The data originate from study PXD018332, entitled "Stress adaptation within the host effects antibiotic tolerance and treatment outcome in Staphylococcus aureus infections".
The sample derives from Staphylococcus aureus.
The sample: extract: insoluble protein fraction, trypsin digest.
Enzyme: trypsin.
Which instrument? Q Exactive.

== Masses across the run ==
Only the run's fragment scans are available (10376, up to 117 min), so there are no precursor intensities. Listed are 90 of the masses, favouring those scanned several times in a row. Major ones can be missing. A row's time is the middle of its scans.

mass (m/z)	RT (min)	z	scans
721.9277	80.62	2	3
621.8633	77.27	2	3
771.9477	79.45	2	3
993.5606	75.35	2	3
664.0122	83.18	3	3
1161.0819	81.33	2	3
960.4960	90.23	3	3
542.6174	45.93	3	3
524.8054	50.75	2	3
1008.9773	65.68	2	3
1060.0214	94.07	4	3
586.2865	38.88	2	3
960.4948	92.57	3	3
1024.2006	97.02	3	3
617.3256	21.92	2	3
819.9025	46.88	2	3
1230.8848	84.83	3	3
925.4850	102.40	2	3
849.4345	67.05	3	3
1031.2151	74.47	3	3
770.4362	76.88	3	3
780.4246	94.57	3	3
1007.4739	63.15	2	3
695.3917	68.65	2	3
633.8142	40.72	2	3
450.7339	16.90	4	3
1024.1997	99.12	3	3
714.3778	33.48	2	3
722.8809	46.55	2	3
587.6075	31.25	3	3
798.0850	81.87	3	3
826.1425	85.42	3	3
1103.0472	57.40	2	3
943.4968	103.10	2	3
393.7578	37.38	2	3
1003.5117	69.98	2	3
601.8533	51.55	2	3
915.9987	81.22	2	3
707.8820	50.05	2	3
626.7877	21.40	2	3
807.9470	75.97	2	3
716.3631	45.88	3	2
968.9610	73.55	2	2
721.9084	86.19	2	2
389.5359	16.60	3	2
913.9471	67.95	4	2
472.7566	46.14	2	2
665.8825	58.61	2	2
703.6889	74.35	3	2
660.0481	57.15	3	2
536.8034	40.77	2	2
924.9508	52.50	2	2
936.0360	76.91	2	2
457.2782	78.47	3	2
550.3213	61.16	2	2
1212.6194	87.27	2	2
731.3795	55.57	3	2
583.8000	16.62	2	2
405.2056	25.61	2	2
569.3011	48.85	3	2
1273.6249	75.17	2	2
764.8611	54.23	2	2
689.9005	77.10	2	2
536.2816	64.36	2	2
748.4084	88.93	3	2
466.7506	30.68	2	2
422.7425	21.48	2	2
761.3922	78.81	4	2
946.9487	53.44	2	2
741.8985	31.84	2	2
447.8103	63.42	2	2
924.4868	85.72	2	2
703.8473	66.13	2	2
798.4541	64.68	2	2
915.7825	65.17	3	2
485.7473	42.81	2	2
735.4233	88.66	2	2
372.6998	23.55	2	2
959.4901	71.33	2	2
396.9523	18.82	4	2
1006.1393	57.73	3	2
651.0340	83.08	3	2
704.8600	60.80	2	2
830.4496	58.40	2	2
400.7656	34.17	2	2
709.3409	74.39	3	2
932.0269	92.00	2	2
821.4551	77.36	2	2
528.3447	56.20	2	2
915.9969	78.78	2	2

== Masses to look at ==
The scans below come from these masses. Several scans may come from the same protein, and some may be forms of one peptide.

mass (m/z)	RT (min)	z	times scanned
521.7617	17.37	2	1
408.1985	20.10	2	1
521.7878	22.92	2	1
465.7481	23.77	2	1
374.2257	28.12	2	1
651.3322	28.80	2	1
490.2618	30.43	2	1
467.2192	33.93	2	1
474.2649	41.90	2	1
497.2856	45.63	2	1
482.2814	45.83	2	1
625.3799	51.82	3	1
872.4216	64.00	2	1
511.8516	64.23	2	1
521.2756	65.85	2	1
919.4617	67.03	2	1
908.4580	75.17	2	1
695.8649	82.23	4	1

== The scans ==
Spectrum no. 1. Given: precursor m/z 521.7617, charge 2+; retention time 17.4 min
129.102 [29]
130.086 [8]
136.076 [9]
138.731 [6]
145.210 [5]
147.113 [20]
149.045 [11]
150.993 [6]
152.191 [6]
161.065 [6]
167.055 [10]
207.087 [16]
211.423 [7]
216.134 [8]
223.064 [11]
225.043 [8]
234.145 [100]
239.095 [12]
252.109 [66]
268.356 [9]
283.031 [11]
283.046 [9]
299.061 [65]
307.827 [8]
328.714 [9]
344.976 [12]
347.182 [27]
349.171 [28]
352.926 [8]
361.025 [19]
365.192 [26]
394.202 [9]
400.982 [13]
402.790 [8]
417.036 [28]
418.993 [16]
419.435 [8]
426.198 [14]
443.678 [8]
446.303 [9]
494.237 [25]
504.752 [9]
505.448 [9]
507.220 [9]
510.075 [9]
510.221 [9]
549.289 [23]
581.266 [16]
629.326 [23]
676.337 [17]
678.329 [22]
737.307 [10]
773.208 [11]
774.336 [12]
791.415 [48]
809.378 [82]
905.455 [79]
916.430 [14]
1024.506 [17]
Rank 1: HNIESIDSK - almost certain
From: Accessory gene regulator protein A (agrA, P0A0I7)
Ion assignments:
129.102 [29] (y1-H2O)
130.086 [8] (y1-NH3)
136.076 [9] (none)
138.731 [6] (none)
145.210 [5] (none)
147.113 [20] (y1)
149.045 [11] (none)
150.993 [6] (none)
152.191 [6] (none)
161.065 [6] (none)
167.055 [10] (none)
207.087 [16] (none)
211.423 [7] (none)
216.134 [8] (y2-H2O)
223.064 [11] (none)
225.043 [8] (none)
234.145 [100] (y2)
239.095 [12] (none)
252.109 [66] (b2)
268.356 [9] (none)
283.031 [11] (none)
283.046 [9] (none)
299.061 [65] (none)
307.827 [8] (none)
328.714 [9] (none)
344.976 [12] (none)
347.182 [27] (b3-H2O)
349.171 [28] (y3)
352.926 [8] (none)
361.025 [19] (none)
365.192 [26] (b3)
394.202 [9] (none)
400.982 [13] (none)
402.790 [8] (none)
417.036 [28] (none)
418.993 [16] (none)
419.435 [8] (none)
426.198 [14] (none)
443.678 [8] (none)
446.303 [9] (none)
494.237 [25] (b4)
504.752 [9] (none)
505.448 [9] (none)
507.220 [9] (none)
510.075 [9] (none)
510.221 [9] (none)
549.289 [23] (y5)
581.266 [16] (b5)
629.326 [23] (none)
676.337 [17] (b6-H2O)
678.329 [22] (y6)
737.307 [10] (none)
773.208 [11] (none)
774.336 [12] (none)
791.415 [48] (y7)
809.378 [82] (b7)
905.455 [79] (y8)
916.430 [14] (none)
1024.506 [17] (none)

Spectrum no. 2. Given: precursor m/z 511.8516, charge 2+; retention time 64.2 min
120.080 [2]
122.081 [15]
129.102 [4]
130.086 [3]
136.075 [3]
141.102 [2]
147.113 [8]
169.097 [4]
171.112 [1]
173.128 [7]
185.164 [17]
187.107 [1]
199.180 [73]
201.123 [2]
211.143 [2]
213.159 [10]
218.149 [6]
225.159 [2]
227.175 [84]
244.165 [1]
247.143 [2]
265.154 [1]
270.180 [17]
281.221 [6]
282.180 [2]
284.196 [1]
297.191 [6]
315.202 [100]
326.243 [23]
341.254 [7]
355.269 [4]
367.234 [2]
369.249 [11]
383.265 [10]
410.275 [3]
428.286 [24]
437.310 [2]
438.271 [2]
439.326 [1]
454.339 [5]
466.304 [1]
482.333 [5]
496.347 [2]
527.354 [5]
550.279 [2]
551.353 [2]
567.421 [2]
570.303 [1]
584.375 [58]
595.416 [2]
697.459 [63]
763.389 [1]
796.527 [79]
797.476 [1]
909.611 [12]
Rank 1: ILVLGVLPAK - almost certain
From: Alanine racemase 1 (alr1, P63479)
Ion assignments:
120.080 [2] (none)
122.081 [15] (none)
129.102 [4] (y1-H2O)
130.086 [3] (y1-NH3)
136.075 [3] (none)
141.102 [2] (int. PA-CO)
147.113 [8] (y1)
169.097 [4] (int. PA)
171.112 [1] (int. LG)
173.128 [7] (none)
185.164 [17] (int. LV-CO)
187.107 [1] (none)
199.180 [73] (a2)
201.123 [2] (y2-NH3)
211.143 [2] (int. LP)
213.159 [10] (int. LV)
218.149 [6] (y2)
225.159 [2] (none)
227.175 [84] (b2)
244.165 [1] (none)
247.143 [2] (none)
265.154 [1] (none)
270.180 [17] (int. VLG)
281.221 [6] (none)
282.180 [2] (int. LPA)
284.196 [1] (none)
297.191 [6] (y3-H2O)
315.202 [100] (y3)
326.243 [23] (b3)
341.254 [7] (none)
355.269 [4] (none)
367.234 [2] (int. GVLP)
369.249 [11] (int. VLGV)
383.265 [10] (int. LVLG)
410.275 [3] (y4-H2O)
428.286 [24] (y4)
437.310 [2] (none)
438.271 [2] (none)
439.326 [1] (b4)
454.339 [5] (none)
466.304 [1] (none)
482.333 [5] (none)
496.347 [2] (b5)
527.354 [5] (y5)
550.279 [2] (none)
551.353 [2] (none)
567.421 [2] (a6)
570.303 [1] (none)
584.375 [58] (y6)
595.416 [2] (b6)
697.459 [63] (y7)
763.389 [1] (none)
796.527 [79] (y8)
797.476 [1] (none)
909.611 [12] (y9)

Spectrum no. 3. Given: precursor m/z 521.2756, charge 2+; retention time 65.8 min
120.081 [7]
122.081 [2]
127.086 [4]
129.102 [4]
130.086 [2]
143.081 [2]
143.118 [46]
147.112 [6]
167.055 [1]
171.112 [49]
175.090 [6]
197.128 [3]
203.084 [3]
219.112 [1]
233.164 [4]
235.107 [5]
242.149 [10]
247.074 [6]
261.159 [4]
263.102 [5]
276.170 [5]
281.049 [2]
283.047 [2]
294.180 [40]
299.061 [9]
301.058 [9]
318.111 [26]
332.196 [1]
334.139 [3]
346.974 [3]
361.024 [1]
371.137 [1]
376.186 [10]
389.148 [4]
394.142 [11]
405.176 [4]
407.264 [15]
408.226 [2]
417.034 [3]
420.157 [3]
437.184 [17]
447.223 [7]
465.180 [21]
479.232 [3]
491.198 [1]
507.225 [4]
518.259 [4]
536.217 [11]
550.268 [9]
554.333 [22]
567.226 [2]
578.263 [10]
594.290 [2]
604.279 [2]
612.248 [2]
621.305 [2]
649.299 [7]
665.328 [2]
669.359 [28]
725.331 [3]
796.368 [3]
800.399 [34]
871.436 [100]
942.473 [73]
Rank 1: VAAMDFIFK - almost certain
From: Accessory gene regulator protein A (agrA, P0A0I7)
Ion assignments:
120.081 [7] (imm(F))
122.081 [2] (none)
127.086 [4] (none)
129.102 [4] (y1-H2O)
130.086 [2] (y1-NH3)
143.081 [2] (int. AA)
143.118 [46] (a2)
147.112 [6] (y1)
167.055 [1] (none)
171.112 [49] (b2)
175.090 [6] (int. AM-CO)
197.128 [3] (none)
203.084 [3] (int. AM)
219.112 [1] (none)
233.164 [4] (int. FI-CO)
235.107 [5] (int. DF-CO)
242.149 [10] (b3)
247.074 [6] (int. MD)
261.159 [4] (int. FI)
263.102 [5] (int. DF)
276.170 [5] (y2-H2O)
281.049 [2] (none)
283.047 [2] (none)
294.180 [40] (y2)
299.061 [9] (none)
301.058 [9] (none)
318.111 [26] (int. AMD)
332.196 [1] (none)
334.139 [3] (none)
346.974 [3] (none)
361.024 [1] (none)
371.137 [1] (none)
376.186 [10] (int. DFI)
389.148 [4] (int. AAMD)
394.142 [11] (int. MDF)
405.176 [4] (none)
407.264 [15] (y3)
408.226 [2] (int. FIF)
417.034 [3] (none)
420.157 [3] (none)
437.184 [17] (none)
447.223 [7] (none)
465.180 [21] (int. AMDF)
479.232 [3] (none)
491.198 [1] (none)
507.225 [4] (int. MDFI)
518.259 [4] (none)
536.217 [11] (none)
550.268 [9] (none)
554.333 [22] (y4)
567.226 [2] (none)
578.263 [10] (none)
594.290 [2] (none)
604.279 [2] (none)
612.248 [2] (none)
621.305 [2] (none)
649.299 [7] (none)
665.328 [2] (none)
669.359 [28] (y5)
725.331 [3] (none)
796.368 [3] (none)
800.399 [34] (y6)
871.436 [100] (y7)
942.473 [73] (y8)

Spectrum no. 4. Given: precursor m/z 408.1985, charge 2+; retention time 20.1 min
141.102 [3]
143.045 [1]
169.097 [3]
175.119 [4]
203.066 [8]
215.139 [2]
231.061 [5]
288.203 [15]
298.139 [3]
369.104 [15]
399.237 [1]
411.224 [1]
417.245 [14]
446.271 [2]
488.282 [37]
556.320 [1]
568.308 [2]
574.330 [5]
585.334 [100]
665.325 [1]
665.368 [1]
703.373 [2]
Rank 1: DDPAELR - almost certain
From: Accessory gene regulator protein A (agrA, P0A0I7)
Ion assignments:
141.102 [3] (int. PA-CO)
143.045 [1] (none)
169.097 [3] (int. PA)
175.119 [4] (y1)
203.066 [8] (a2)
215.139 [2] (none)
231.061 [5] (b2)
288.203 [15] (y2)
298.139 [3] (int. PAE)
369.104 [15] (none)
399.237 [1] (y3-H2O)
411.224 [1] (int. PAEL)
417.245 [14] (y3)
446.271 [2] (none)
488.282 [37] (y4)
556.320 [1] (none)
568.308 [2] (y5-NH3)
574.330 [5] (none)
585.334 [100] (y5)
665.325 [1] (none)
665.368 [1] (none)
703.373 [2] (none)

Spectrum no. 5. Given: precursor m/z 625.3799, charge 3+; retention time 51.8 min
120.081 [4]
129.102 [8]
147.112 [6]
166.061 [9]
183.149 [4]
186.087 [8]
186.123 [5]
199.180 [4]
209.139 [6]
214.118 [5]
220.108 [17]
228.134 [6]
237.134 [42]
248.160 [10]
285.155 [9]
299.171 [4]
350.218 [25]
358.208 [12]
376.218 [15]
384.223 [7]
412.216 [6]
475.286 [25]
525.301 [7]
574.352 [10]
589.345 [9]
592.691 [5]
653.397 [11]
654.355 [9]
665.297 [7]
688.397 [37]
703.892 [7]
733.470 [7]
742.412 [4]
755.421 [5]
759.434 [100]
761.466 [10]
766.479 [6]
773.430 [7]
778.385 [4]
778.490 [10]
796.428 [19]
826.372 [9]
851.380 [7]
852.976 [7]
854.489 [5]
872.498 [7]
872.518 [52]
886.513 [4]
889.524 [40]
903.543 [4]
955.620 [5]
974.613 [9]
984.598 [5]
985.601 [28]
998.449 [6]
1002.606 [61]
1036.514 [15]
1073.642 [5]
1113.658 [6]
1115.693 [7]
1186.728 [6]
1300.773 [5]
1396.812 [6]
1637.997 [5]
Rank 1: VHLKPSVQLIANVVQTK - almost certain
From: Alanine racemase 1 (alr1, P63479)
Ion assignments:
120.081 [4] (none)
129.102 [8] (y1-H2O)
147.112 [6] (y1)
166.061 [9] (none)
183.149 [4] (none)
186.087 [8] (int. AN)
186.123 [5] (int. NV-CO)
199.180 [4] (none)
209.139 [6] (a2)
214.118 [5] (int. NV)
220.108 [17] (none)
228.134 [6] (int. VQ)
237.134 [42] (b2)
248.160 [10] (y2)
285.155 [9] (int. ANV)
299.171 [4] (int. IAN)
350.218 [25] (b3)
358.208 [12] (y3-H2O)
376.218 [15] (y3)
384.223 [7] (int. ANVV)
412.216 [6] (int. PSVQ)
475.286 [25] (y4)
525.301 [7] (int. PSVQL)
574.352 [10] (y5)
589.345 [9] (none)
592.691 [5] (none)
653.397 [11] (none)
654.355 [9] (none)
665.297 [7] (none)
688.397 [37] (y6)
703.892 [7] (none)
733.470 [7] (a7)
742.412 [4] (y7-NH3)
755.421 [5] (none)
759.434 [100] (y7)
761.466 [10] (b7)
766.479 [6] (none)
773.430 [7] (none)
778.385 [4] (none)
778.490 [10] (none)
796.428 [19] (none)
826.372 [9] (none)
851.380 [7] (none)
852.976 [7] (none)
854.489 [5] (none)
872.498 [7] (b8-NH3)
872.518 [52] (y8)
886.513 [4] (none)
889.524 [40] (b8)
903.543 [4] (none)
955.620 [5] (none)
974.613 [9] (a9)
984.598 [5] (b9-H2O)
985.601 [28] (y9)
998.449 [6] (none)
1002.606 [61] (b9)
1036.514 [15] (none)
1073.642 [5] (none)
1113.658 [6] (y10)
1115.693 [7] (b10)
1186.728 [6] (b11)
1300.773 [5] (b12)
1396.812 [6] (y13)
1637.997 [5] (y15)

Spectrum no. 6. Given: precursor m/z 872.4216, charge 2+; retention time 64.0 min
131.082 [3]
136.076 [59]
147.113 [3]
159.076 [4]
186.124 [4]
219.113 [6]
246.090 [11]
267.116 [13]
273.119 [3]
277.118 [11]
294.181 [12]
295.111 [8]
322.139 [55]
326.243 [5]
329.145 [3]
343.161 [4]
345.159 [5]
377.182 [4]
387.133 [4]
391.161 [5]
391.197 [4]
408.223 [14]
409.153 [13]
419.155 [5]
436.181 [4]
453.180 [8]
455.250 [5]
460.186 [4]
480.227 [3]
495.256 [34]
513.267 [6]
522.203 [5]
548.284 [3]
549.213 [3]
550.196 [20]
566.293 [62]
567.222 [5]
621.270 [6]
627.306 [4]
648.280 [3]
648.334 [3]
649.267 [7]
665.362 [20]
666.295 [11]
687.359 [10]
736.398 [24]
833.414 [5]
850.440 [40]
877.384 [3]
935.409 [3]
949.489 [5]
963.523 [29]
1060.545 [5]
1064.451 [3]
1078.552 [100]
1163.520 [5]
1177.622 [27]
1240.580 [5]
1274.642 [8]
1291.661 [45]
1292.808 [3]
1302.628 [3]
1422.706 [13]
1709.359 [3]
Rank 1: SAYMNVDLNAVASNFK - almost certain
From: Alanine racemase 1 (alr1, P63479)
Ion assignments:
131.082 [3] (a2)
136.076 [59] (imm(Y))
147.113 [3] (y1)
159.076 [4] (b2)
186.124 [4] (none)
219.113 [6] (none)
246.090 [11] (int. MN)
267.116 [13] (int. YM-CO)
273.119 [3] (int. ASN)
277.118 [11] (none)
294.181 [12] (y2)
295.111 [8] (int. YM)
322.139 [55] (b3)
326.243 [5] (none)
329.145 [3] (int. NVD)
343.161 [4] (int. DLN)
345.159 [5] (int. MNV)
377.182 [4] (none)
387.133 [4] (none)
391.161 [5] (none)
391.197 [4] (y3-NH3)
408.223 [14] (y3)
409.153 [13] (int. YMN)
419.155 [5] (none)
436.181 [4] (none)
453.180 [8] (b4)
455.250 [5] (none)
460.186 [4] (int. MNVD)
480.227 [3] (none)
495.256 [34] (y4)
513.267 [6] (none)
522.203 [5] (none)
548.284 [3] (y5-H2O)
549.213 [3] (b5-H2O)
550.196 [20] (b5-NH3)
566.293 [62] (y5)
567.222 [5] (b5)
621.270 [6] (none)
627.306 [4] (none)
648.280 [3] (b6-H2O)
648.334 [3] (y6-NH3)
649.267 [7] (b6-NH3)
665.362 [20] (y6)
666.295 [11] (b6)
687.359 [10] (none)
736.398 [24] (y7)
833.414 [5] (y8-NH3)
850.440 [40] (y8)
877.384 [3] (b8-NH3)
935.409 [3] (none)
949.489 [5] (none)
963.523 [29] (y9)
1060.545 [5] (y10-H2O)
1064.451 [3] (none)
1078.552 [100] (y10)
1163.520 [5] (none)
1177.622 [27] (y11)
1240.580 [5] (none)
1274.642 [8] (y12-NH3)
1291.661 [45] (y12)
1292.808 [3] (none)
1302.628 [3] (none)
1422.706 [13] (y13)
1709.359 [3] (none)

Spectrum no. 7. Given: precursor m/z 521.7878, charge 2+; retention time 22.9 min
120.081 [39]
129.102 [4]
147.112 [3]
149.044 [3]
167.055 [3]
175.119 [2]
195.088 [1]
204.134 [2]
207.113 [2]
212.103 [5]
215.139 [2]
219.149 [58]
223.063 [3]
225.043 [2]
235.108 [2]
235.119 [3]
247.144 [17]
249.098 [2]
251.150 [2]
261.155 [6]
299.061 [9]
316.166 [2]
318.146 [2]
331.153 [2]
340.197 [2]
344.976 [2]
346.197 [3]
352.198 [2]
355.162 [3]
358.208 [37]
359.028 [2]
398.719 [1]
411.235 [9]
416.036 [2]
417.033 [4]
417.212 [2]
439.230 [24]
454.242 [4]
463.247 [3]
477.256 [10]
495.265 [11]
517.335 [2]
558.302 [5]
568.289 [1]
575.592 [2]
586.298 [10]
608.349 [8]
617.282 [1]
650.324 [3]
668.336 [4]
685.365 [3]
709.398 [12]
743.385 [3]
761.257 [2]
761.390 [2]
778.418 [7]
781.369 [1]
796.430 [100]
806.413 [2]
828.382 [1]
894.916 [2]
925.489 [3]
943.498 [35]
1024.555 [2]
Rank 1: VFSTLHPNK - almost certain
From: Alanine racemase 1 (alr1, P63479)
Ion assignments:
120.081 [39] (imm(F))
129.102 [4] (y1-H2O)
147.112 [3] (y1)
149.044 [3] (none)
167.055 [3] (none)
175.119 [2] (none)
195.088 [1] (none)
204.134 [2] (none)
207.113 [2] (int. FS-CO)
212.103 [5] (int. PN)
215.139 [2] (int. TL)
219.149 [58] (a2)
223.063 [3] (none)
225.043 [2] (none)
235.108 [2] (int. FS)
235.119 [3] (int. HP)
247.144 [17] (b2)
249.098 [2] (none)
251.150 [2] (int. LH)
261.155 [6] (y2)
299.061 [9] (none)
316.166 [2] (b3-H2O)
318.146 [2] (none)
331.153 [2] (none)
340.197 [2] (y3-H2O)
344.976 [2] (none)
346.197 [3] (y6-H2O^2+)
352.198 [2] (int. TLH)
355.162 [3] (none)
358.208 [37] (y3)
359.028 [2] (none)
398.719 [1] (y7^2+)
411.235 [9] (none)
416.036 [2] (none)
417.033 [4] (none)
417.212 [2] (b4-H2O)
439.230 [24] (int. STLH)
454.242 [4] (none)
463.247 [3] (y8-H2O^2+)
477.256 [10] (y4-H2O)
495.265 [11] (y4)
517.335 [2] (none)
558.302 [5] (none)
568.289 [1] (none)
575.592 [2] (none)
586.298 [10] (none)
608.349 [8] (y5)
617.282 [1] (none)
650.324 [3] (none)
668.336 [4] (none)
685.365 [3] (b6)
709.398 [12] (y6)
743.385 [3] (none)
761.257 [2] (none)
761.390 [2] (none)
778.418 [7] (y7-H2O)
781.369 [1] (none)
796.430 [100] (y7)
806.413 [2] (none)
828.382 [1] (none)
894.916 [2] (none)
925.489 [3] (y8-H2O)
943.498 [35] (y8)
1024.555 [2] (none)

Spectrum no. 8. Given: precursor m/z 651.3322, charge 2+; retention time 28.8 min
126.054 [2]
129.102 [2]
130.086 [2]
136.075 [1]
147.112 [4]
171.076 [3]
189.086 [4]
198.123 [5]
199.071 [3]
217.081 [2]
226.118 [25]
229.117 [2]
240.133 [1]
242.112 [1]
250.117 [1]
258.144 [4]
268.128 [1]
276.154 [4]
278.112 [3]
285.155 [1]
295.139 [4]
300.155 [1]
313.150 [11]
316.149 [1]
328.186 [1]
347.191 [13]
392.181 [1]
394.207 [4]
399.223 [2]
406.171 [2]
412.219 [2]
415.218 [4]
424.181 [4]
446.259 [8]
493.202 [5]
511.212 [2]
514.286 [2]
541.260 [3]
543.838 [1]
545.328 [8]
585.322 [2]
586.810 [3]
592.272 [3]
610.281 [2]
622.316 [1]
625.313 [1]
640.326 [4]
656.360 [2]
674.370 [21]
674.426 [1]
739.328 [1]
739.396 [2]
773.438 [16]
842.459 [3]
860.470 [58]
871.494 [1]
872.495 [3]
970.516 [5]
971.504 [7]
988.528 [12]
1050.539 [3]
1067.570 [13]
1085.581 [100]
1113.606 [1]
Rank 1: ESPQSVEVVAEK - almost certain
From: Alanine racemase 1 (alr1, P63479)
Ion assignments:
126.054 [2] (none)
129.102 [2] (y1-H2O)
130.086 [2] (y1-NH3)
136.075 [1] (none)
147.112 [4] (y1)
171.076 [3] (none)
189.086 [4] (a2)
198.123 [5] (int. PQ-CO)
199.071 [3] (b2-H2O)
217.081 [2] (b2)
226.118 [25] (int. PQ)
229.117 [2] (int. VE)
240.133 [1] (none)
242.112 [1] (none)
250.117 [1] (none)
258.144 [4] (y2-H2O)
268.128 [1] (none)
276.154 [4] (y2)
278.112 [3] (none)
285.155 [1] (none)
295.139 [4] (int. SPQ-H2O)
300.155 [1] (int. VAE)
313.150 [11] (int. SPQ)
316.149 [1] (int. SVE)
328.186 [1] (int. VEV)
347.191 [13] (y3)
392.181 [1] (none)
394.207 [4] (none)
399.223 [2] (int. EVVA)
406.171 [2] (none)
412.219 [2] (int. PQSV)
415.218 [4] (int. SVEV)
424.181 [4] (b4-H2O)
446.259 [8] (y4)
493.202 [5] (none)
511.212 [2] (b5-H2O)
514.286 [2] (none)
541.260 [3] (int. PQSVE)
543.838 [1] (none)
545.328 [8] (y5)
585.322 [2] (none)
586.810 [3] (y11^2+)
592.272 [3] (none)
610.281 [2] (b6-H2O)
622.316 [1] (none)
625.313 [1] (none)
640.326 [4] (int. PQSVEV)
656.360 [2] (y6-H2O)
674.370 [21] (y6)
674.426 [1] (none)
739.328 [1] (b7-H2O)
739.396 [2] (none)
773.438 [16] (y7)
842.459 [3] (y8-H2O)
860.470 [58] (y8)
871.494 [1] (none)
872.495 [3] (none)
970.516 [5] (y9-H2O)
971.504 [7] (y9-NH3)
988.528 [12] (y9)
1050.539 [3] (none)
1067.570 [13] (y10-H2O)
1085.581 [100] (y10)
1113.606 [1] (none)

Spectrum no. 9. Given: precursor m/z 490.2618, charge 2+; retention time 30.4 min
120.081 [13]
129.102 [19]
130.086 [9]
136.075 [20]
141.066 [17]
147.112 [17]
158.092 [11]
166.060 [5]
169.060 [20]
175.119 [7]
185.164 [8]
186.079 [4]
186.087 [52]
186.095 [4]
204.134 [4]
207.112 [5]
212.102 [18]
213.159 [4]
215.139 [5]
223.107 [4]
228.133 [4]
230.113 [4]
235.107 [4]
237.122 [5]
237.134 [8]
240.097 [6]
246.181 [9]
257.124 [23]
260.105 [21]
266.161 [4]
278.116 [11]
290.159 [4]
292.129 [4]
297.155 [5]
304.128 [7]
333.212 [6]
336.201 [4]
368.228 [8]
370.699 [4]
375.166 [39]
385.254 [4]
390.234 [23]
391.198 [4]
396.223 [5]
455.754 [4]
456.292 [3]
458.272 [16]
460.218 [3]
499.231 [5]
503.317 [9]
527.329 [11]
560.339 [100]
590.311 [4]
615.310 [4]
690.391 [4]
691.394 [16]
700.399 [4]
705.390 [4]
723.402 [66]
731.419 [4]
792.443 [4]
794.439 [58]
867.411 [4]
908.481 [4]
Rank 1: ANAYGLGSVK - almost certain
From: Alanine racemase 1 (alr1, P63479)
Ion assignments:
120.081 [13] (none)
129.102 [19] (y1-H2O)
130.086 [9] (y1-NH3)
136.075 [20] (imm(Y))
141.066 [17] (none)
147.112 [17] (y1)
158.092 [11] (a2)
166.060 [5] (none)
169.060 [20] (b2-NH3)
175.119 [7] (none)
185.164 [8] (none)
186.079 [4] (none)
186.087 [52] (b2)
186.095 [4] (none)
204.134 [4] (none)
207.112 [5] (int. AY-CO)
212.102 [18] (none)
213.159 [4] (none)
215.139 [5] (none)
223.107 [4] (none)
228.133 [4] (int. GLG)
230.113 [4] (none)
235.107 [4] (int. AY)
237.122 [5] (none)
237.134 [8] (none)
240.097 [6] (b3-NH3)
246.181 [9] (y2)
257.124 [23] (b3)
260.105 [21] (none)
266.161 [4] (none)
278.116 [11] (none)
290.159 [4] (none)
292.129 [4] (int. AYG)
297.155 [5] (none)
304.128 [7] (none)
333.212 [6] (y3)
336.201 [4] (none)
368.228 [8] (none)
370.699 [4] (none)
375.166 [39] (none)
385.254 [4] (none)
390.234 [23] (y4)
391.198 [4] (int. YGLG)
396.223 [5] (none)
455.754 [4] (none)
456.292 [3] (none)
458.272 [16] (none)
460.218 [3] (none)
499.231 [5] (none)
503.317 [9] (y5)
527.329 [11] (none)
560.339 [100] (y6)
590.311 [4] (none)
615.310 [4] (none)
690.391 [4] (none)
691.394 [16] (none)
700.399 [4] (none)
705.390 [4] (y7-H2O)
723.402 [66] (y7)
731.419 [4] (none)
792.443 [4] (none)
794.439 [58] (y8)
867.411 [4] (none)
908.481 [4] (y9)
Further peaks fit a co-eluting peptide: DATYAAPLR/2 at m/z 489.26, with y1 175.119, y3 385.254, y4 456.292, y5 527.329, y6 690.391

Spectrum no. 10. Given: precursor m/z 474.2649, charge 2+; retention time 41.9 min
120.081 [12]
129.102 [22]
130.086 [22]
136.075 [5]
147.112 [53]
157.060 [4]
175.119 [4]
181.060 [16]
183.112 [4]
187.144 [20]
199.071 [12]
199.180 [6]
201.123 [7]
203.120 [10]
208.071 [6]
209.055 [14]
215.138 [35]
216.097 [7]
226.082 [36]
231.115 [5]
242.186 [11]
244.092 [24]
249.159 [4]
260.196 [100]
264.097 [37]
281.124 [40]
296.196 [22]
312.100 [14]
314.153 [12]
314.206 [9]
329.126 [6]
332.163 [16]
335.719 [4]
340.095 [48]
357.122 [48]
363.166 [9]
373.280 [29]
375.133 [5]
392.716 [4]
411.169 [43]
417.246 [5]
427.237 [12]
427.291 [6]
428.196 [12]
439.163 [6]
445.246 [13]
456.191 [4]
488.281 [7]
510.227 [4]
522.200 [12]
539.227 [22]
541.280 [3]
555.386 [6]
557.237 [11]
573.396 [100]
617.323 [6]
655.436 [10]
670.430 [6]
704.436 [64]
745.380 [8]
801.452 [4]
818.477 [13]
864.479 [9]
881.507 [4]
Rank 1: ENMVTIIK - almost certain
From: Accessory gene regulator protein A (agrA, P0A0I7)
Ion assignments:
120.081 [12] (none)
129.102 [22] (y1-H2O)
130.086 [22] (y1-NH3)
136.075 [5] (none)
147.112 [53] (y1)
157.060 [4] (none)
175.119 [4] (none)
181.060 [16] (none)
183.112 [4] (int. VT-H2O)
187.144 [20] (int. TI-CO)
199.071 [12] (none)
199.180 [6] (none)
201.123 [7] (int. VT)
203.120 [10] (int. MV-CO)
208.071 [6] (none)
209.055 [14] (none)
215.138 [35] (int. TI)
216.097 [7] (a2)
226.082 [36] (b2-H2O)
231.115 [5] (int. MV)
242.186 [11] (y2-H2O)
244.092 [24] (b2)
249.159 [4] (none)
260.196 [100] (y2)
264.097 [37] (none)
281.124 [40] (none)
296.196 [22] (int. VTI-H2O)
312.100 [14] (none)
314.153 [12] (int. MVT-H2O)
314.206 [9] (int. VTI)
329.126 [6] (none)
332.163 [16] (int. MVT)
335.719 [4] (none)
340.095 [48] (none)
357.122 [48] (b3-H2O)
363.166 [9] (none)
373.280 [29] (y3)
375.133 [5] (b3)
392.716 [4] (none)
411.169 [43] (none)
417.246 [5] (none)
427.237 [12] (none)
427.291 [6] (int. VTII)
428.196 [12] (none)
439.163 [6] (none)
445.246 [13] (int. MVTI)
456.191 [4] (b4-H2O)
488.281 [7] (none)
510.227 [4] (none)
522.200 [12] (none)
539.227 [22] (none)
541.280 [3] (none)
555.386 [6] (y5-H2O)
557.237 [11] (b5-H2O)
573.396 [100] (y5)
617.323 [6] (none)
655.436 [10] (none)
670.430 [6] (none)
704.436 [64] (y6)
745.380 [8] (none)
801.452 [4] (y7-NH3)
818.477 [13] (y7)
864.479 [9] (none)
881.507 [4] (none)

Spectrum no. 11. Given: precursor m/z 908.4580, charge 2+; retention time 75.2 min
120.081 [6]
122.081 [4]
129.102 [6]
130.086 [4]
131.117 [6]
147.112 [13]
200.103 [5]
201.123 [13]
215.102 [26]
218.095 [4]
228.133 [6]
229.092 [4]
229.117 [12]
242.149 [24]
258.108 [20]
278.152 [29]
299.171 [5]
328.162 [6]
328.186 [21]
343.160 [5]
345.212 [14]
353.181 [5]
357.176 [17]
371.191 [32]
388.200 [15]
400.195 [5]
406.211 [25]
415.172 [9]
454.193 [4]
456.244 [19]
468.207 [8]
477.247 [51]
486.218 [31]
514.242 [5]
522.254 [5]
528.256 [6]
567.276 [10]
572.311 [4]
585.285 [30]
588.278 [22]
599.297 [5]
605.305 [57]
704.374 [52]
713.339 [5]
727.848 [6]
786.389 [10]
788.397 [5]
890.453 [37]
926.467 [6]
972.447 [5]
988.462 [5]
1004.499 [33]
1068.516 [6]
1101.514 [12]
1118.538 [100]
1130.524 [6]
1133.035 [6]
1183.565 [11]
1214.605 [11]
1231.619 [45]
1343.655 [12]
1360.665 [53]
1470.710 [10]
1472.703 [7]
Rank 1: VDLQEINNWVQAQMK - almost certain
From: Pigment epithelium-derived factor (SERPINF1, Q95121, Bos taurus), a common contaminant
Ion assignments:
120.081 [6] (none)
122.081 [4] (none)
129.102 [6] (y1-H2O)
130.086 [4] (y1-NH3)
131.117 [6] (none)
147.112 [13] (y1)
200.103 [5] (int. QA)
201.123 [13] (int. DL-CO)
215.102 [26] (b2)
218.095 [4] (none)
228.133 [6] (int. IN)
229.092 [4] (int. NN)
229.117 [12] (int. DL)
242.149 [24] (int. LQ)
258.108 [20] (int. QE)
278.152 [29] (y2)
299.171 [5] (int. VQA)
328.162 [6] (int. QAQ)
328.186 [21] (b3)
343.160 [5] (none)
345.212 [14] (none)
353.181 [5] (int. LQE-H2O)
357.176 [17] (int. DLQ)
371.191 [32] (int. LQE)
388.200 [15] (y3-H2O)
400.195 [5] (int. NWV)
406.211 [25] (y3)
415.172 [9] (int. NNW)
454.193 [4] (none)
456.244 [19] (b4)
468.207 [8] (none)
477.247 [51] (y4)
486.218 [31] (int. DLQE)
514.242 [5] (int. NNWV)
522.254 [5] (none)
528.256 [6] (int. INNW)
567.276 [10] (b5-H2O)
572.311 [4] (none)
585.285 [30] (b5)
588.278 [22] (y5-NH3)
599.297 [5] (none)
605.305 [57] (y5)
704.374 [52] (y6)
713.339 [5] (none)
727.848 [6] (none)
786.389 [10] (none)
788.397 [5] (none)
890.453 [37] (y7)
926.467 [6] (none)
972.447 [5] (none)
988.462 [5] (none)
1004.499 [33] (y8)
1068.516 [6] (none)
1101.514 [12] (y9-NH3)
1118.538 [100] (y9)
1130.524 [6] (none)
1133.035 [6] (none)
1183.565 [11] (none)
1214.605 [11] (y10-NH3)
1231.619 [45] (y10)
1343.655 [12] (none)
1360.665 [53] (y11)
1470.710 [10] (y12-H2O)
1472.703 [7] (none)

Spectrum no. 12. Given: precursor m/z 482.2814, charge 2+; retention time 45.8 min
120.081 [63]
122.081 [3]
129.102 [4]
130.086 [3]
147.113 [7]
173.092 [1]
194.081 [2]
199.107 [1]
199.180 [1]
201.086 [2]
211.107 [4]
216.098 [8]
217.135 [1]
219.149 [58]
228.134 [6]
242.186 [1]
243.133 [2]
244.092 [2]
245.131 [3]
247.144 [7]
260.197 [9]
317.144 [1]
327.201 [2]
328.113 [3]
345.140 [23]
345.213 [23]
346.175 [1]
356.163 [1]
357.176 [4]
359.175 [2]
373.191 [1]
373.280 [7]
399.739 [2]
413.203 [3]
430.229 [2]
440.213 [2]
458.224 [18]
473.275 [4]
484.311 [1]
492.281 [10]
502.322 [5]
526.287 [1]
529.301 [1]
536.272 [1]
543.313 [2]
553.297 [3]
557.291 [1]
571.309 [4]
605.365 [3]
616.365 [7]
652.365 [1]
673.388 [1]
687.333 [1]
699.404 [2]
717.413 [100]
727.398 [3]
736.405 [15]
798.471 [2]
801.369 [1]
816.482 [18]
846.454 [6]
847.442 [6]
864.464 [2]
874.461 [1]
Rank 1: FVTNELLK - almost certain
From: Alanine racemase 1 (alr1, P63479)
Ion assignments:
120.081 [63] (imm(F))
122.081 [3] (none)
129.102 [4] (y1-H2O)
130.086 [3] (y1-NH3)
147.113 [7] (y1)
173.092 [1] (none)
194.081 [2] (none)
199.107 [1] (none)
199.180 [1] (none)
201.086 [2] (none)
211.107 [4] (none)
216.098 [8] (int. TN)
217.135 [1] (none)
219.149 [58] (a2)
228.134 [6] (none)
242.186 [1] (y2-H2O)
243.133 [2] (int. EL)
244.092 [2] (int. NE)
245.131 [3] (none)
247.144 [7] (b2)
260.197 [9] (y2)
317.144 [1] (none)
327.201 [2] (none)
328.113 [3] (none)
345.140 [23] (int. TNE)
345.213 [23] (none)
346.175 [1] (none)
356.163 [1] (none)
357.176 [4] (int. NEL)
359.175 [2] (none)
373.191 [1] (none)
373.280 [7] (y3)
399.739 [2] (y7-H2O^2+)
413.203 [3] (none)
430.229 [2] (none)
440.213 [2] (none)
458.224 [18] (int. TNEL)
473.275 [4] (precursor-H2O^2+)
484.311 [1] (y4-H2O)
492.281 [10] (none)
502.322 [5] (y4)
526.287 [1] (none)
529.301 [1] (none)
536.272 [1] (none)
543.313 [2] (none)
553.297 [3] (none)
557.291 [1] (none)
571.309 [4] (none)
605.365 [3] (none)
616.365 [7] (y5)
652.365 [1] (none)
673.388 [1] (none)
687.333 [1] (b6-NH3)
699.404 [2] (y6-H2O)
717.413 [100] (y6)
727.398 [3] (none)
736.405 [15] (none)
798.471 [2] (y7-H2O)
801.369 [1] (none)
816.482 [18] (y7)
846.454 [6] (none)
847.442 [6] (none)
864.464 [2] (none)
874.461 [1] (none)

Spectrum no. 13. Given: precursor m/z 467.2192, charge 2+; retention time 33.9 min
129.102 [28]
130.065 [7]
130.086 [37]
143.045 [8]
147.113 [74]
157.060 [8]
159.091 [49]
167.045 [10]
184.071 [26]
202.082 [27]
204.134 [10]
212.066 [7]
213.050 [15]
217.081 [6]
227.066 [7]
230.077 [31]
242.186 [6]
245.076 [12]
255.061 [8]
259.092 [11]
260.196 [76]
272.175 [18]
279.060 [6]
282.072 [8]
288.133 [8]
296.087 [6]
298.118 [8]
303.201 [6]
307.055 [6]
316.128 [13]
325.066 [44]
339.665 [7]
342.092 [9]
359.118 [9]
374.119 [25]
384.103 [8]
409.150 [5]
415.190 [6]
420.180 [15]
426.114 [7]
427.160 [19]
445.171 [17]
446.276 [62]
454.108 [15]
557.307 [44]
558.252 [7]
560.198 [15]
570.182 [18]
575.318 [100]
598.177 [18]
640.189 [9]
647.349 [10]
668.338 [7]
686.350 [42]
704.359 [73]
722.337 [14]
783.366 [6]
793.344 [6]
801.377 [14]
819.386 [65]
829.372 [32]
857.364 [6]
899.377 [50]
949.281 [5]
Rank 1: NDEEWLK - almost certain
From: succinate dehydrogenase (sdhA, A0A844R4Z4)
Ion assignments:
129.102 [28] (y1-H2O)
130.065 [7] (none)
130.086 [37] (y1-NH3)
143.045 [8] (none)
147.113 [74] (y1)
157.060 [8] (none)
159.091 [49] (imm(W))
167.045 [10] (none)
184.071 [26] (none)
202.082 [27] (a2)
204.134 [10] (none)
212.066 [7] (b2-H2O)
213.050 [15] (b2-NH3)
217.081 [6] (int. DE-CO)
227.066 [7] (int. DE-H2O)
230.077 [31] (b2)
242.186 [6] (y2-H2O)
245.076 [12] (int. DE)
255.061 [8] (none)
259.092 [11] (int. EE)
260.196 [76] (y2)
272.175 [18] (none)
279.060 [6] (none)
282.072 [8] (none)
288.133 [8] (int. EW-CO)
296.087 [6] (none)
298.118 [8] (int. EW-H2O)
303.201 [6] (none)
307.055 [6] (none)
316.128 [13] (int. EW)
325.066 [44] (none)
339.665 [7] (none)
342.092 [9] (b3-NH3)
359.118 [9] (b3)
374.119 [25] (int. DEE)
384.103 [8] (none)
409.150 [5] (none)
415.190 [6] (none)
420.180 [15] (none)
426.114 [7] (none)
427.160 [19] (int. EEW-H2O)
445.171 [17] (int. EEW)
446.276 [62] (y3)
454.108 [15] (none)
557.307 [44] (y4-H2O)
558.252 [7] (int. EEWL)
560.198 [15] (int. DEEW)
570.182 [18] (none)
575.318 [100] (y4)
598.177 [18] (none)
640.189 [9] (none)
647.349 [10] (none)
668.338 [7] (none)
686.350 [42] (y5-H2O)
704.359 [73] (y5)
722.337 [14] (none)
783.366 [6] (none)
793.344 [6] (none)
801.377 [14] (y6-H2O)
819.386 [65] (y6)
829.372 [32] (none)
857.364 [6] (none)
899.377 [50] (none)
949.281 [5] (none)

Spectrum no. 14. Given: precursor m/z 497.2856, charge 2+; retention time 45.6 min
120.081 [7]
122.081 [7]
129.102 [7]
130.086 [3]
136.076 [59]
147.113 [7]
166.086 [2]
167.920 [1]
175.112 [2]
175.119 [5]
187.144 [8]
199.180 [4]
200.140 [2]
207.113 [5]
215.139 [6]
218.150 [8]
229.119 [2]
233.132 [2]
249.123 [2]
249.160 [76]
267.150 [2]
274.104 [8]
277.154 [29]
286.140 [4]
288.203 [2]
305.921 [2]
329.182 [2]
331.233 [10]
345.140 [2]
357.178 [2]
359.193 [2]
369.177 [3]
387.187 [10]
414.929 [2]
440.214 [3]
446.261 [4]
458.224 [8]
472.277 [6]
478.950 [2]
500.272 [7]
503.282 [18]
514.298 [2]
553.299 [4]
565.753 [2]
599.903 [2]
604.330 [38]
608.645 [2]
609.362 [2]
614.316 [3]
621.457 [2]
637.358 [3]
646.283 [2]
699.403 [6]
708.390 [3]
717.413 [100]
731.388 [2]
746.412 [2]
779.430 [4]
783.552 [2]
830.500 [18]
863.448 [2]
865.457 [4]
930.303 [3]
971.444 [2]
Rank 1: YLLTGDLAK - almost certain
From: Putative long chain fatty acid-CoA ligase VraA (G0X02_11690, A0A6G4IWT8)
Ion assignments:
120.081 [7] (none)
122.081 [7] (none)
129.102 [7] (y1-H2O)
130.086 [3] (y1-NH3)
136.076 [59] (imm(Y))
147.113 [7] (y1)
166.086 [2] (none)
167.920 [1] (none)
175.112 [2] (none)
175.119 [5] (none)
187.144 [8] (int. LT-CO)
199.180 [4] (none)
200.140 [2] (y2-H2O)
207.113 [5] (none)
215.139 [6] (int. LT)
218.150 [8] (y2)
229.119 [2] (int. DL)
233.132 [2] (none)
249.123 [2] (none)
249.160 [76] (a2)
267.150 [2] (none)
274.104 [8] (int. TGD)
277.154 [29] (b2)
286.140 [4] (int. GDL)
288.203 [2] (none)
305.921 [2] (none)
329.182 [2] (none)
331.233 [10] (y3)
345.140 [2] (none)
357.178 [2] (int. GDLA)
359.193 [2] (none)
369.177 [3] (none)
387.187 [10] (int. LTGD)
414.929 [2] (none)
440.214 [3] (none)
446.261 [4] (y4)
458.224 [8] (none)
472.277 [6] (none)
478.950 [2] (none)
500.272 [7] (none)
503.282 [18] (y5)
514.298 [2] (none)
553.299 [4] (none)
565.753 [2] (none)
599.903 [2] (none)
604.330 [38] (y6)
608.645 [2] (none)
609.362 [2] (none)
614.316 [3] (none)
621.457 [2] (none)
637.358 [3] (none)
646.283 [2] (none)
699.403 [6] (y7-H2O)
708.390 [3] (none)
717.413 [100] (y7)
731.388 [2] (none)
746.412 [2] (none)
779.430 [4] (none)
783.552 [2] (none)
830.500 [18] (y8)
863.448 [2] (none)
865.457 [4] (none)
930.303 [3] (none)
971.444 [2] (none)

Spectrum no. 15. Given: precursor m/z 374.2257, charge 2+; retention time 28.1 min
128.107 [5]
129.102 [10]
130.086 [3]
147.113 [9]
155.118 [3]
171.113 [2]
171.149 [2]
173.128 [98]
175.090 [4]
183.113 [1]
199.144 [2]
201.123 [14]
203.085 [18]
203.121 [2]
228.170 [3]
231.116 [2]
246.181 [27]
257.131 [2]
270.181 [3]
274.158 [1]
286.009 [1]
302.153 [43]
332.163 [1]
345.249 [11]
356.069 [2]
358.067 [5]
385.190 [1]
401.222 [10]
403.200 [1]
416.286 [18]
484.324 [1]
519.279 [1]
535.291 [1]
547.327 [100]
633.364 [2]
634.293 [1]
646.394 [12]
Rank 1: TVMAVVK - almost certain
From: Alanine racemase 1 (alr1, P63479)
Ion assignments:
128.107 [5] (none)
129.102 [10] (y1-H2O)
130.086 [3] (y1-NH3)
147.113 [9] (y1)
155.118 [3] (none)
171.113 [2] (int. AV)
171.149 [2] (int. VV-CO)
173.128 [98] (a2)
175.090 [4] (int. MA-CO)
183.113 [1] (b2-H2O)
199.144 [2] (int. VV)
201.123 [14] (b2)
203.085 [18] (int. MA)
203.121 [2] (int. VM-CO)
228.170 [3] (y2-H2O)
231.116 [2] (int. VM)
246.181 [27] (y2)
257.131 [2] (none)
270.181 [3] (int. AVV)
274.158 [1] (none)
286.009 [1] (none)
302.153 [43] (int. VMA)
332.163 [1] (b3)
345.249 [11] (y3)
356.069 [2] (none)
358.067 [5] (none)
385.190 [1] (b4-H2O)
401.222 [10] (int. VMAV)
403.200 [1] (b4)
416.286 [18] (y4)
484.324 [1] (none)
519.279 [1] (none)
535.291 [1] (none)
547.327 [100] (y5)
633.364 [2] (none)
634.293 [1] (none)
646.394 [12] (y6)

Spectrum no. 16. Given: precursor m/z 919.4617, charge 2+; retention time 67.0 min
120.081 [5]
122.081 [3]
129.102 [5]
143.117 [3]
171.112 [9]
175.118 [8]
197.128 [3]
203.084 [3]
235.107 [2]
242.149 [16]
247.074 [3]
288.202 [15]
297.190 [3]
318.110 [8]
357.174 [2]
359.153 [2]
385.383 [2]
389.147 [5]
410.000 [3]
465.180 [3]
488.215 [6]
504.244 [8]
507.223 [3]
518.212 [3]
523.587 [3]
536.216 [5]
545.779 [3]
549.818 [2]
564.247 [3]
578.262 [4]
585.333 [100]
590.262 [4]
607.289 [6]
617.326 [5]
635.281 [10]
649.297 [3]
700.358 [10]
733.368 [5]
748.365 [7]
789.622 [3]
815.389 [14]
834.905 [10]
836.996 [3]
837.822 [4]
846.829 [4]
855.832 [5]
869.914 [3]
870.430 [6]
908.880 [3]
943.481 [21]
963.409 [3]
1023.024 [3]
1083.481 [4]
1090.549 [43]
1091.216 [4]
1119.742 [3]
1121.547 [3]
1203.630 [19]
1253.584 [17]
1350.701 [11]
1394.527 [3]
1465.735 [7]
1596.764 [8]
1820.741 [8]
Against scan 3, the neutral mass is about 796.37 Da heavier. Recurring here: scan 3's b2 and b3. Moved by the same mass: that scan's y1 to 943.481 (y8 here), y2 to 1090.549 (y9 here), y3 to 1203.630 (y10 here), y4 to 1350.701 (y11 here), y5 to 1465.735 (y12 here).
Rank 1: VAAMDFIFKDDPAELR - almost certain
From: Accessory gene regulator protein A (agrA, P0A0I7)
Ion assignments:
120.081 [5] (imm(F))
122.081 [3] (none)
129.102 [5] (none)
143.117 [3] (a2)
171.112 [9] (b2)
175.118 [8] (y1)
197.128 [3] (none)
203.084 [3] (int. AM)
235.107 [2] (none)
242.149 [16] (b3)
247.074 [3] (int. MD)
288.202 [15] (y2)
297.190 [3] (none)
318.110 [8] (int. AMD)
357.174 [2] (none)
359.153 [2] (int. KDD)
385.383 [2] (none)
389.147 [5] (int. AAMD)
410.000 [3] (none)
465.180 [3] (int. AMDF)
488.215 [6] (b5)
504.244 [8] (none)
507.223 [3] (int. MDFI)
518.212 [3] (none)
523.587 [3] (none)
536.216 [5] (none)
545.779 [3] (y9^2+)
549.818 [2] (none)
564.247 [3] (none)
578.262 [4] (none)
585.333 [100] (y5)
590.262 [4] (none)
607.289 [6] (a6)
617.326 [5] (none)
635.281 [10] (b6)
649.297 [3] (none)
700.358 [10] (y6)
733.368 [5] (y12^2+)
748.365 [7] (b7)
789.622 [3] (none)
815.389 [14] (y7)
834.905 [10] (none)
836.996 [3] (none)
837.822 [4] (none)
846.829 [4] (none)
855.832 [5] (none)
869.914 [3] (none)
870.430 [6] (none)
908.880 [3] (none)
943.481 [21] (y8)
963.409 [3] (none)
1023.024 [3] (none)
1083.481 [4] (none)
1090.549 [43] (y9)
1091.216 [4] (none)
1119.742 [3] (none)
1121.547 [3] (none)
1203.630 [19] (y10)
1253.584 [17] (b11)
1350.701 [11] (y11)
1394.527 [3] (none)
1465.735 [7] (y12)
1596.764 [8] (y13)
1820.741 [8] (none)

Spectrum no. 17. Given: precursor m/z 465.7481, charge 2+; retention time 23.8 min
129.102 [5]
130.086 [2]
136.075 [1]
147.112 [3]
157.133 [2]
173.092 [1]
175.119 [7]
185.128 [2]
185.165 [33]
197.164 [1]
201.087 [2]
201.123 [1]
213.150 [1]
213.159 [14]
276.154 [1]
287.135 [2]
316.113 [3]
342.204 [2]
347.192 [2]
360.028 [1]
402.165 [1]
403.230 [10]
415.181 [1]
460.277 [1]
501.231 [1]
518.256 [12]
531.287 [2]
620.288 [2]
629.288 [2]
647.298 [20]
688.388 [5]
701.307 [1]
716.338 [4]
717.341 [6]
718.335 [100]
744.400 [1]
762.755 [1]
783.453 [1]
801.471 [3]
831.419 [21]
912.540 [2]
Rank 1: VLAEDVER - almost certain
From: Penicillin binding protein 1 (pbp1, A0A218M136)
Ion assignments:
129.102 [5] (none)
130.086 [2] (none)
136.075 [1] (none)
147.112 [3] (none)
157.133 [2] (int. LA-CO)
173.092 [1] (int. AE-CO)
175.119 [7] (y1)
185.128 [2] (int. LA)
185.165 [33] (a2)
197.164 [1] (none)
201.087 [2] (int. AE)
201.123 [1] (none)
213.150 [1] (none)
213.159 [14] (b2)
276.154 [1] (none)
287.135 [2] (y2-NH3)
316.113 [3] (int. AED)
342.204 [2] (none)
347.192 [2] (none)
360.028 [1] (none)
402.165 [1] (none)
403.230 [10] (y3)
415.181 [1] (int. AEDV)
460.277 [1] (none)
501.231 [1] (y4-NH3)
518.256 [12] (y4)
531.287 [2] (none)
620.288 [2] (none)
629.288 [2] (y5-H2O)
647.298 [20] (y5)
688.388 [5] (none)
701.307 [1] (y6-NH3)
716.338 [4] (none)
717.341 [6] (none)
718.335 [100] (y6)
744.400 [1] (none)
762.755 [1] (none)
783.453 [1] (none)
801.471 [3] (none)
831.419 [21] (y7)
912.540 [2] (none)
Further peaks fit a co-eluting peptide: KLVEIAEK/2 at m/z 465.29, with y1 147.112, y2 276.154, y3 347.192, y4 460.277, y6 688.388, y7 801.471

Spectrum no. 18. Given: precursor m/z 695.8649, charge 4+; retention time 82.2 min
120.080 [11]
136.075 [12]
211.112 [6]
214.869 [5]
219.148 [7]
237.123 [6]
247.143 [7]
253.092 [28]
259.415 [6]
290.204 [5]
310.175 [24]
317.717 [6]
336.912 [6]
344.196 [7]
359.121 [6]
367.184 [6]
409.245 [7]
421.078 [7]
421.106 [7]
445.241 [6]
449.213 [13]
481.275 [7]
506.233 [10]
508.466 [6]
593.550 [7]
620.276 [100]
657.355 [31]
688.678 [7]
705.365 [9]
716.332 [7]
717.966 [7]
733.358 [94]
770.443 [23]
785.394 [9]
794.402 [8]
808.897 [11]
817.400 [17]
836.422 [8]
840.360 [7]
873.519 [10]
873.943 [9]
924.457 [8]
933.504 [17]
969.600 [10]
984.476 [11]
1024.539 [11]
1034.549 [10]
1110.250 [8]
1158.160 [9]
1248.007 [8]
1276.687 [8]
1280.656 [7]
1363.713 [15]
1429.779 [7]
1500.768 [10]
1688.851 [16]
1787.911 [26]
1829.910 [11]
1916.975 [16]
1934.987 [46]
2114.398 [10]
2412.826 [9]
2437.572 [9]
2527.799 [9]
Rank 1: HDPVGNIIFVTSHSELTYLTFVYK - almost certain
From: Accessory gene regulator protein A (agrA, P0A0I7)
Ion assignments:
120.080 [11] (imm(F))
136.075 [12] (imm(Y))
211.112 [6] (none)
214.869 [5] (none)
219.148 [7] (int. FV-CO)
237.123 [6] (none)
247.143 [7] (int. FV)
253.092 [28] (b2)
259.415 [6] (none)
290.204 [5] (none)
310.175 [24] (y2)
317.717 [6] (none)
336.912 [6] (none)
344.196 [7] (none)
359.121 [6] (none)
367.184 [6] (b7^2+)
409.245 [7] (y3)
421.078 [7] (none)
421.106 [7] (none)
445.241 [6] (none)
449.213 [13] (b4)
481.275 [7] (int. PVGNI)
506.233 [10] (b5)
508.466 [6] (none)
593.550 [7] (none)
620.276 [100] (b6)
657.355 [31] (y5)
688.678 [7] (none)
705.365 [9] (a7)
716.332 [7] (b7-NH3)
717.966 [7] (none)
733.358 [94] (b7)
770.443 [23] (y6)
785.394 [9] (y13-H2O^2+)
794.402 [8] (y13^2+)
808.897 [11] (none)
817.400 [17] (b15^2+)
836.422 [8] (y14-NH3^2+)
840.360 [7] (none)
873.519 [10] (none)
873.943 [9] (b16^2+)
924.457 [8] (b17^2+)
933.504 [17] (y7)
969.600 [10] (none)
984.476 [11] (none)
1024.539 [11] (y17^2+)
1034.549 [10] (y8)
1110.250 [8] (none)
1158.160 [9] (none)
1248.007 [8] (none)
1276.687 [8] (y10)
1280.656 [7] (b12)
1363.713 [15] (y11)
1429.779 [7] (none)
1500.768 [10] (y12)
1688.851 [16] (y14)
1787.911 [26] (y15)
1829.910 [11] (b17-H2O)
1916.975 [16] (y16-H2O)
1934.987 [46] (y16)
2114.398 [10] (none)
2412.826 [9] (none)
2437.572 [9] (none)
2527.799 [9] (none)

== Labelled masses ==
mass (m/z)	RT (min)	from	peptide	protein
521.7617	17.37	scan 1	HNIESIDSK	agrA
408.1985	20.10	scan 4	DDPAELR	agrA
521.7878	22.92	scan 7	VFSTLHPNK	alr1
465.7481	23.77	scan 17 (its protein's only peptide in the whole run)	VLAEDVER	pbp1 (rests on one peptide)
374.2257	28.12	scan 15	TVMAVVK	alr1
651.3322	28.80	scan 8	ESPQSVEVVAEK	alr1
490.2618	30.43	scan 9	ANAYGLGSVK	alr1
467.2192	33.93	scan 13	NDEEWLK	sdhA
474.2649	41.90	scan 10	ENMVTIIK	agrA
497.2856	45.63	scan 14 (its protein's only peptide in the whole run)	YLLTGDLAK	Putative long chain fatty acid-CoA ligase VraA (A0A6G4IWT8) (rests on one peptide)
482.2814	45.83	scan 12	FVTNELLK	alr1
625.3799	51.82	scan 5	VHLKPSVQLIANVVQTK	alr1
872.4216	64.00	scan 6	SAYMNVDLNAVASNFK	alr1
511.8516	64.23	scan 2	ILVLGVLPAK	alr1
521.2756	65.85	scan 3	VAAMDFIFK	agrA
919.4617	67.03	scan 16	VAAMDFIFKDDPAELR	agrA
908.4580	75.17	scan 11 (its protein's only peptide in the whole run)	VDLQEINNWVQAQMK	SERPINF1 of Bos taurus, a contaminant (rests on one peptide)
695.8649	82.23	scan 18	HDPVGNIIFVTSHSELTYLTFVYK	agrA

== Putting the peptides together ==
- Scans 1, 3, 4, 10, 16 and 18: 6 peptides of Accessory gene regulator protein A (agrA, P0A0I7). These scans cover residues 14-21, 78-117 and 208-216 of its 238 residues.
- Scans 2, 5, 6, 7, 8, 9, 12 and 15: 8 peptides of Alanine racemase 1 (alr1, P63479). These scans cover residues 8-49, 82-91, 239-255, 337-348 and 375-382 of its 382 residues.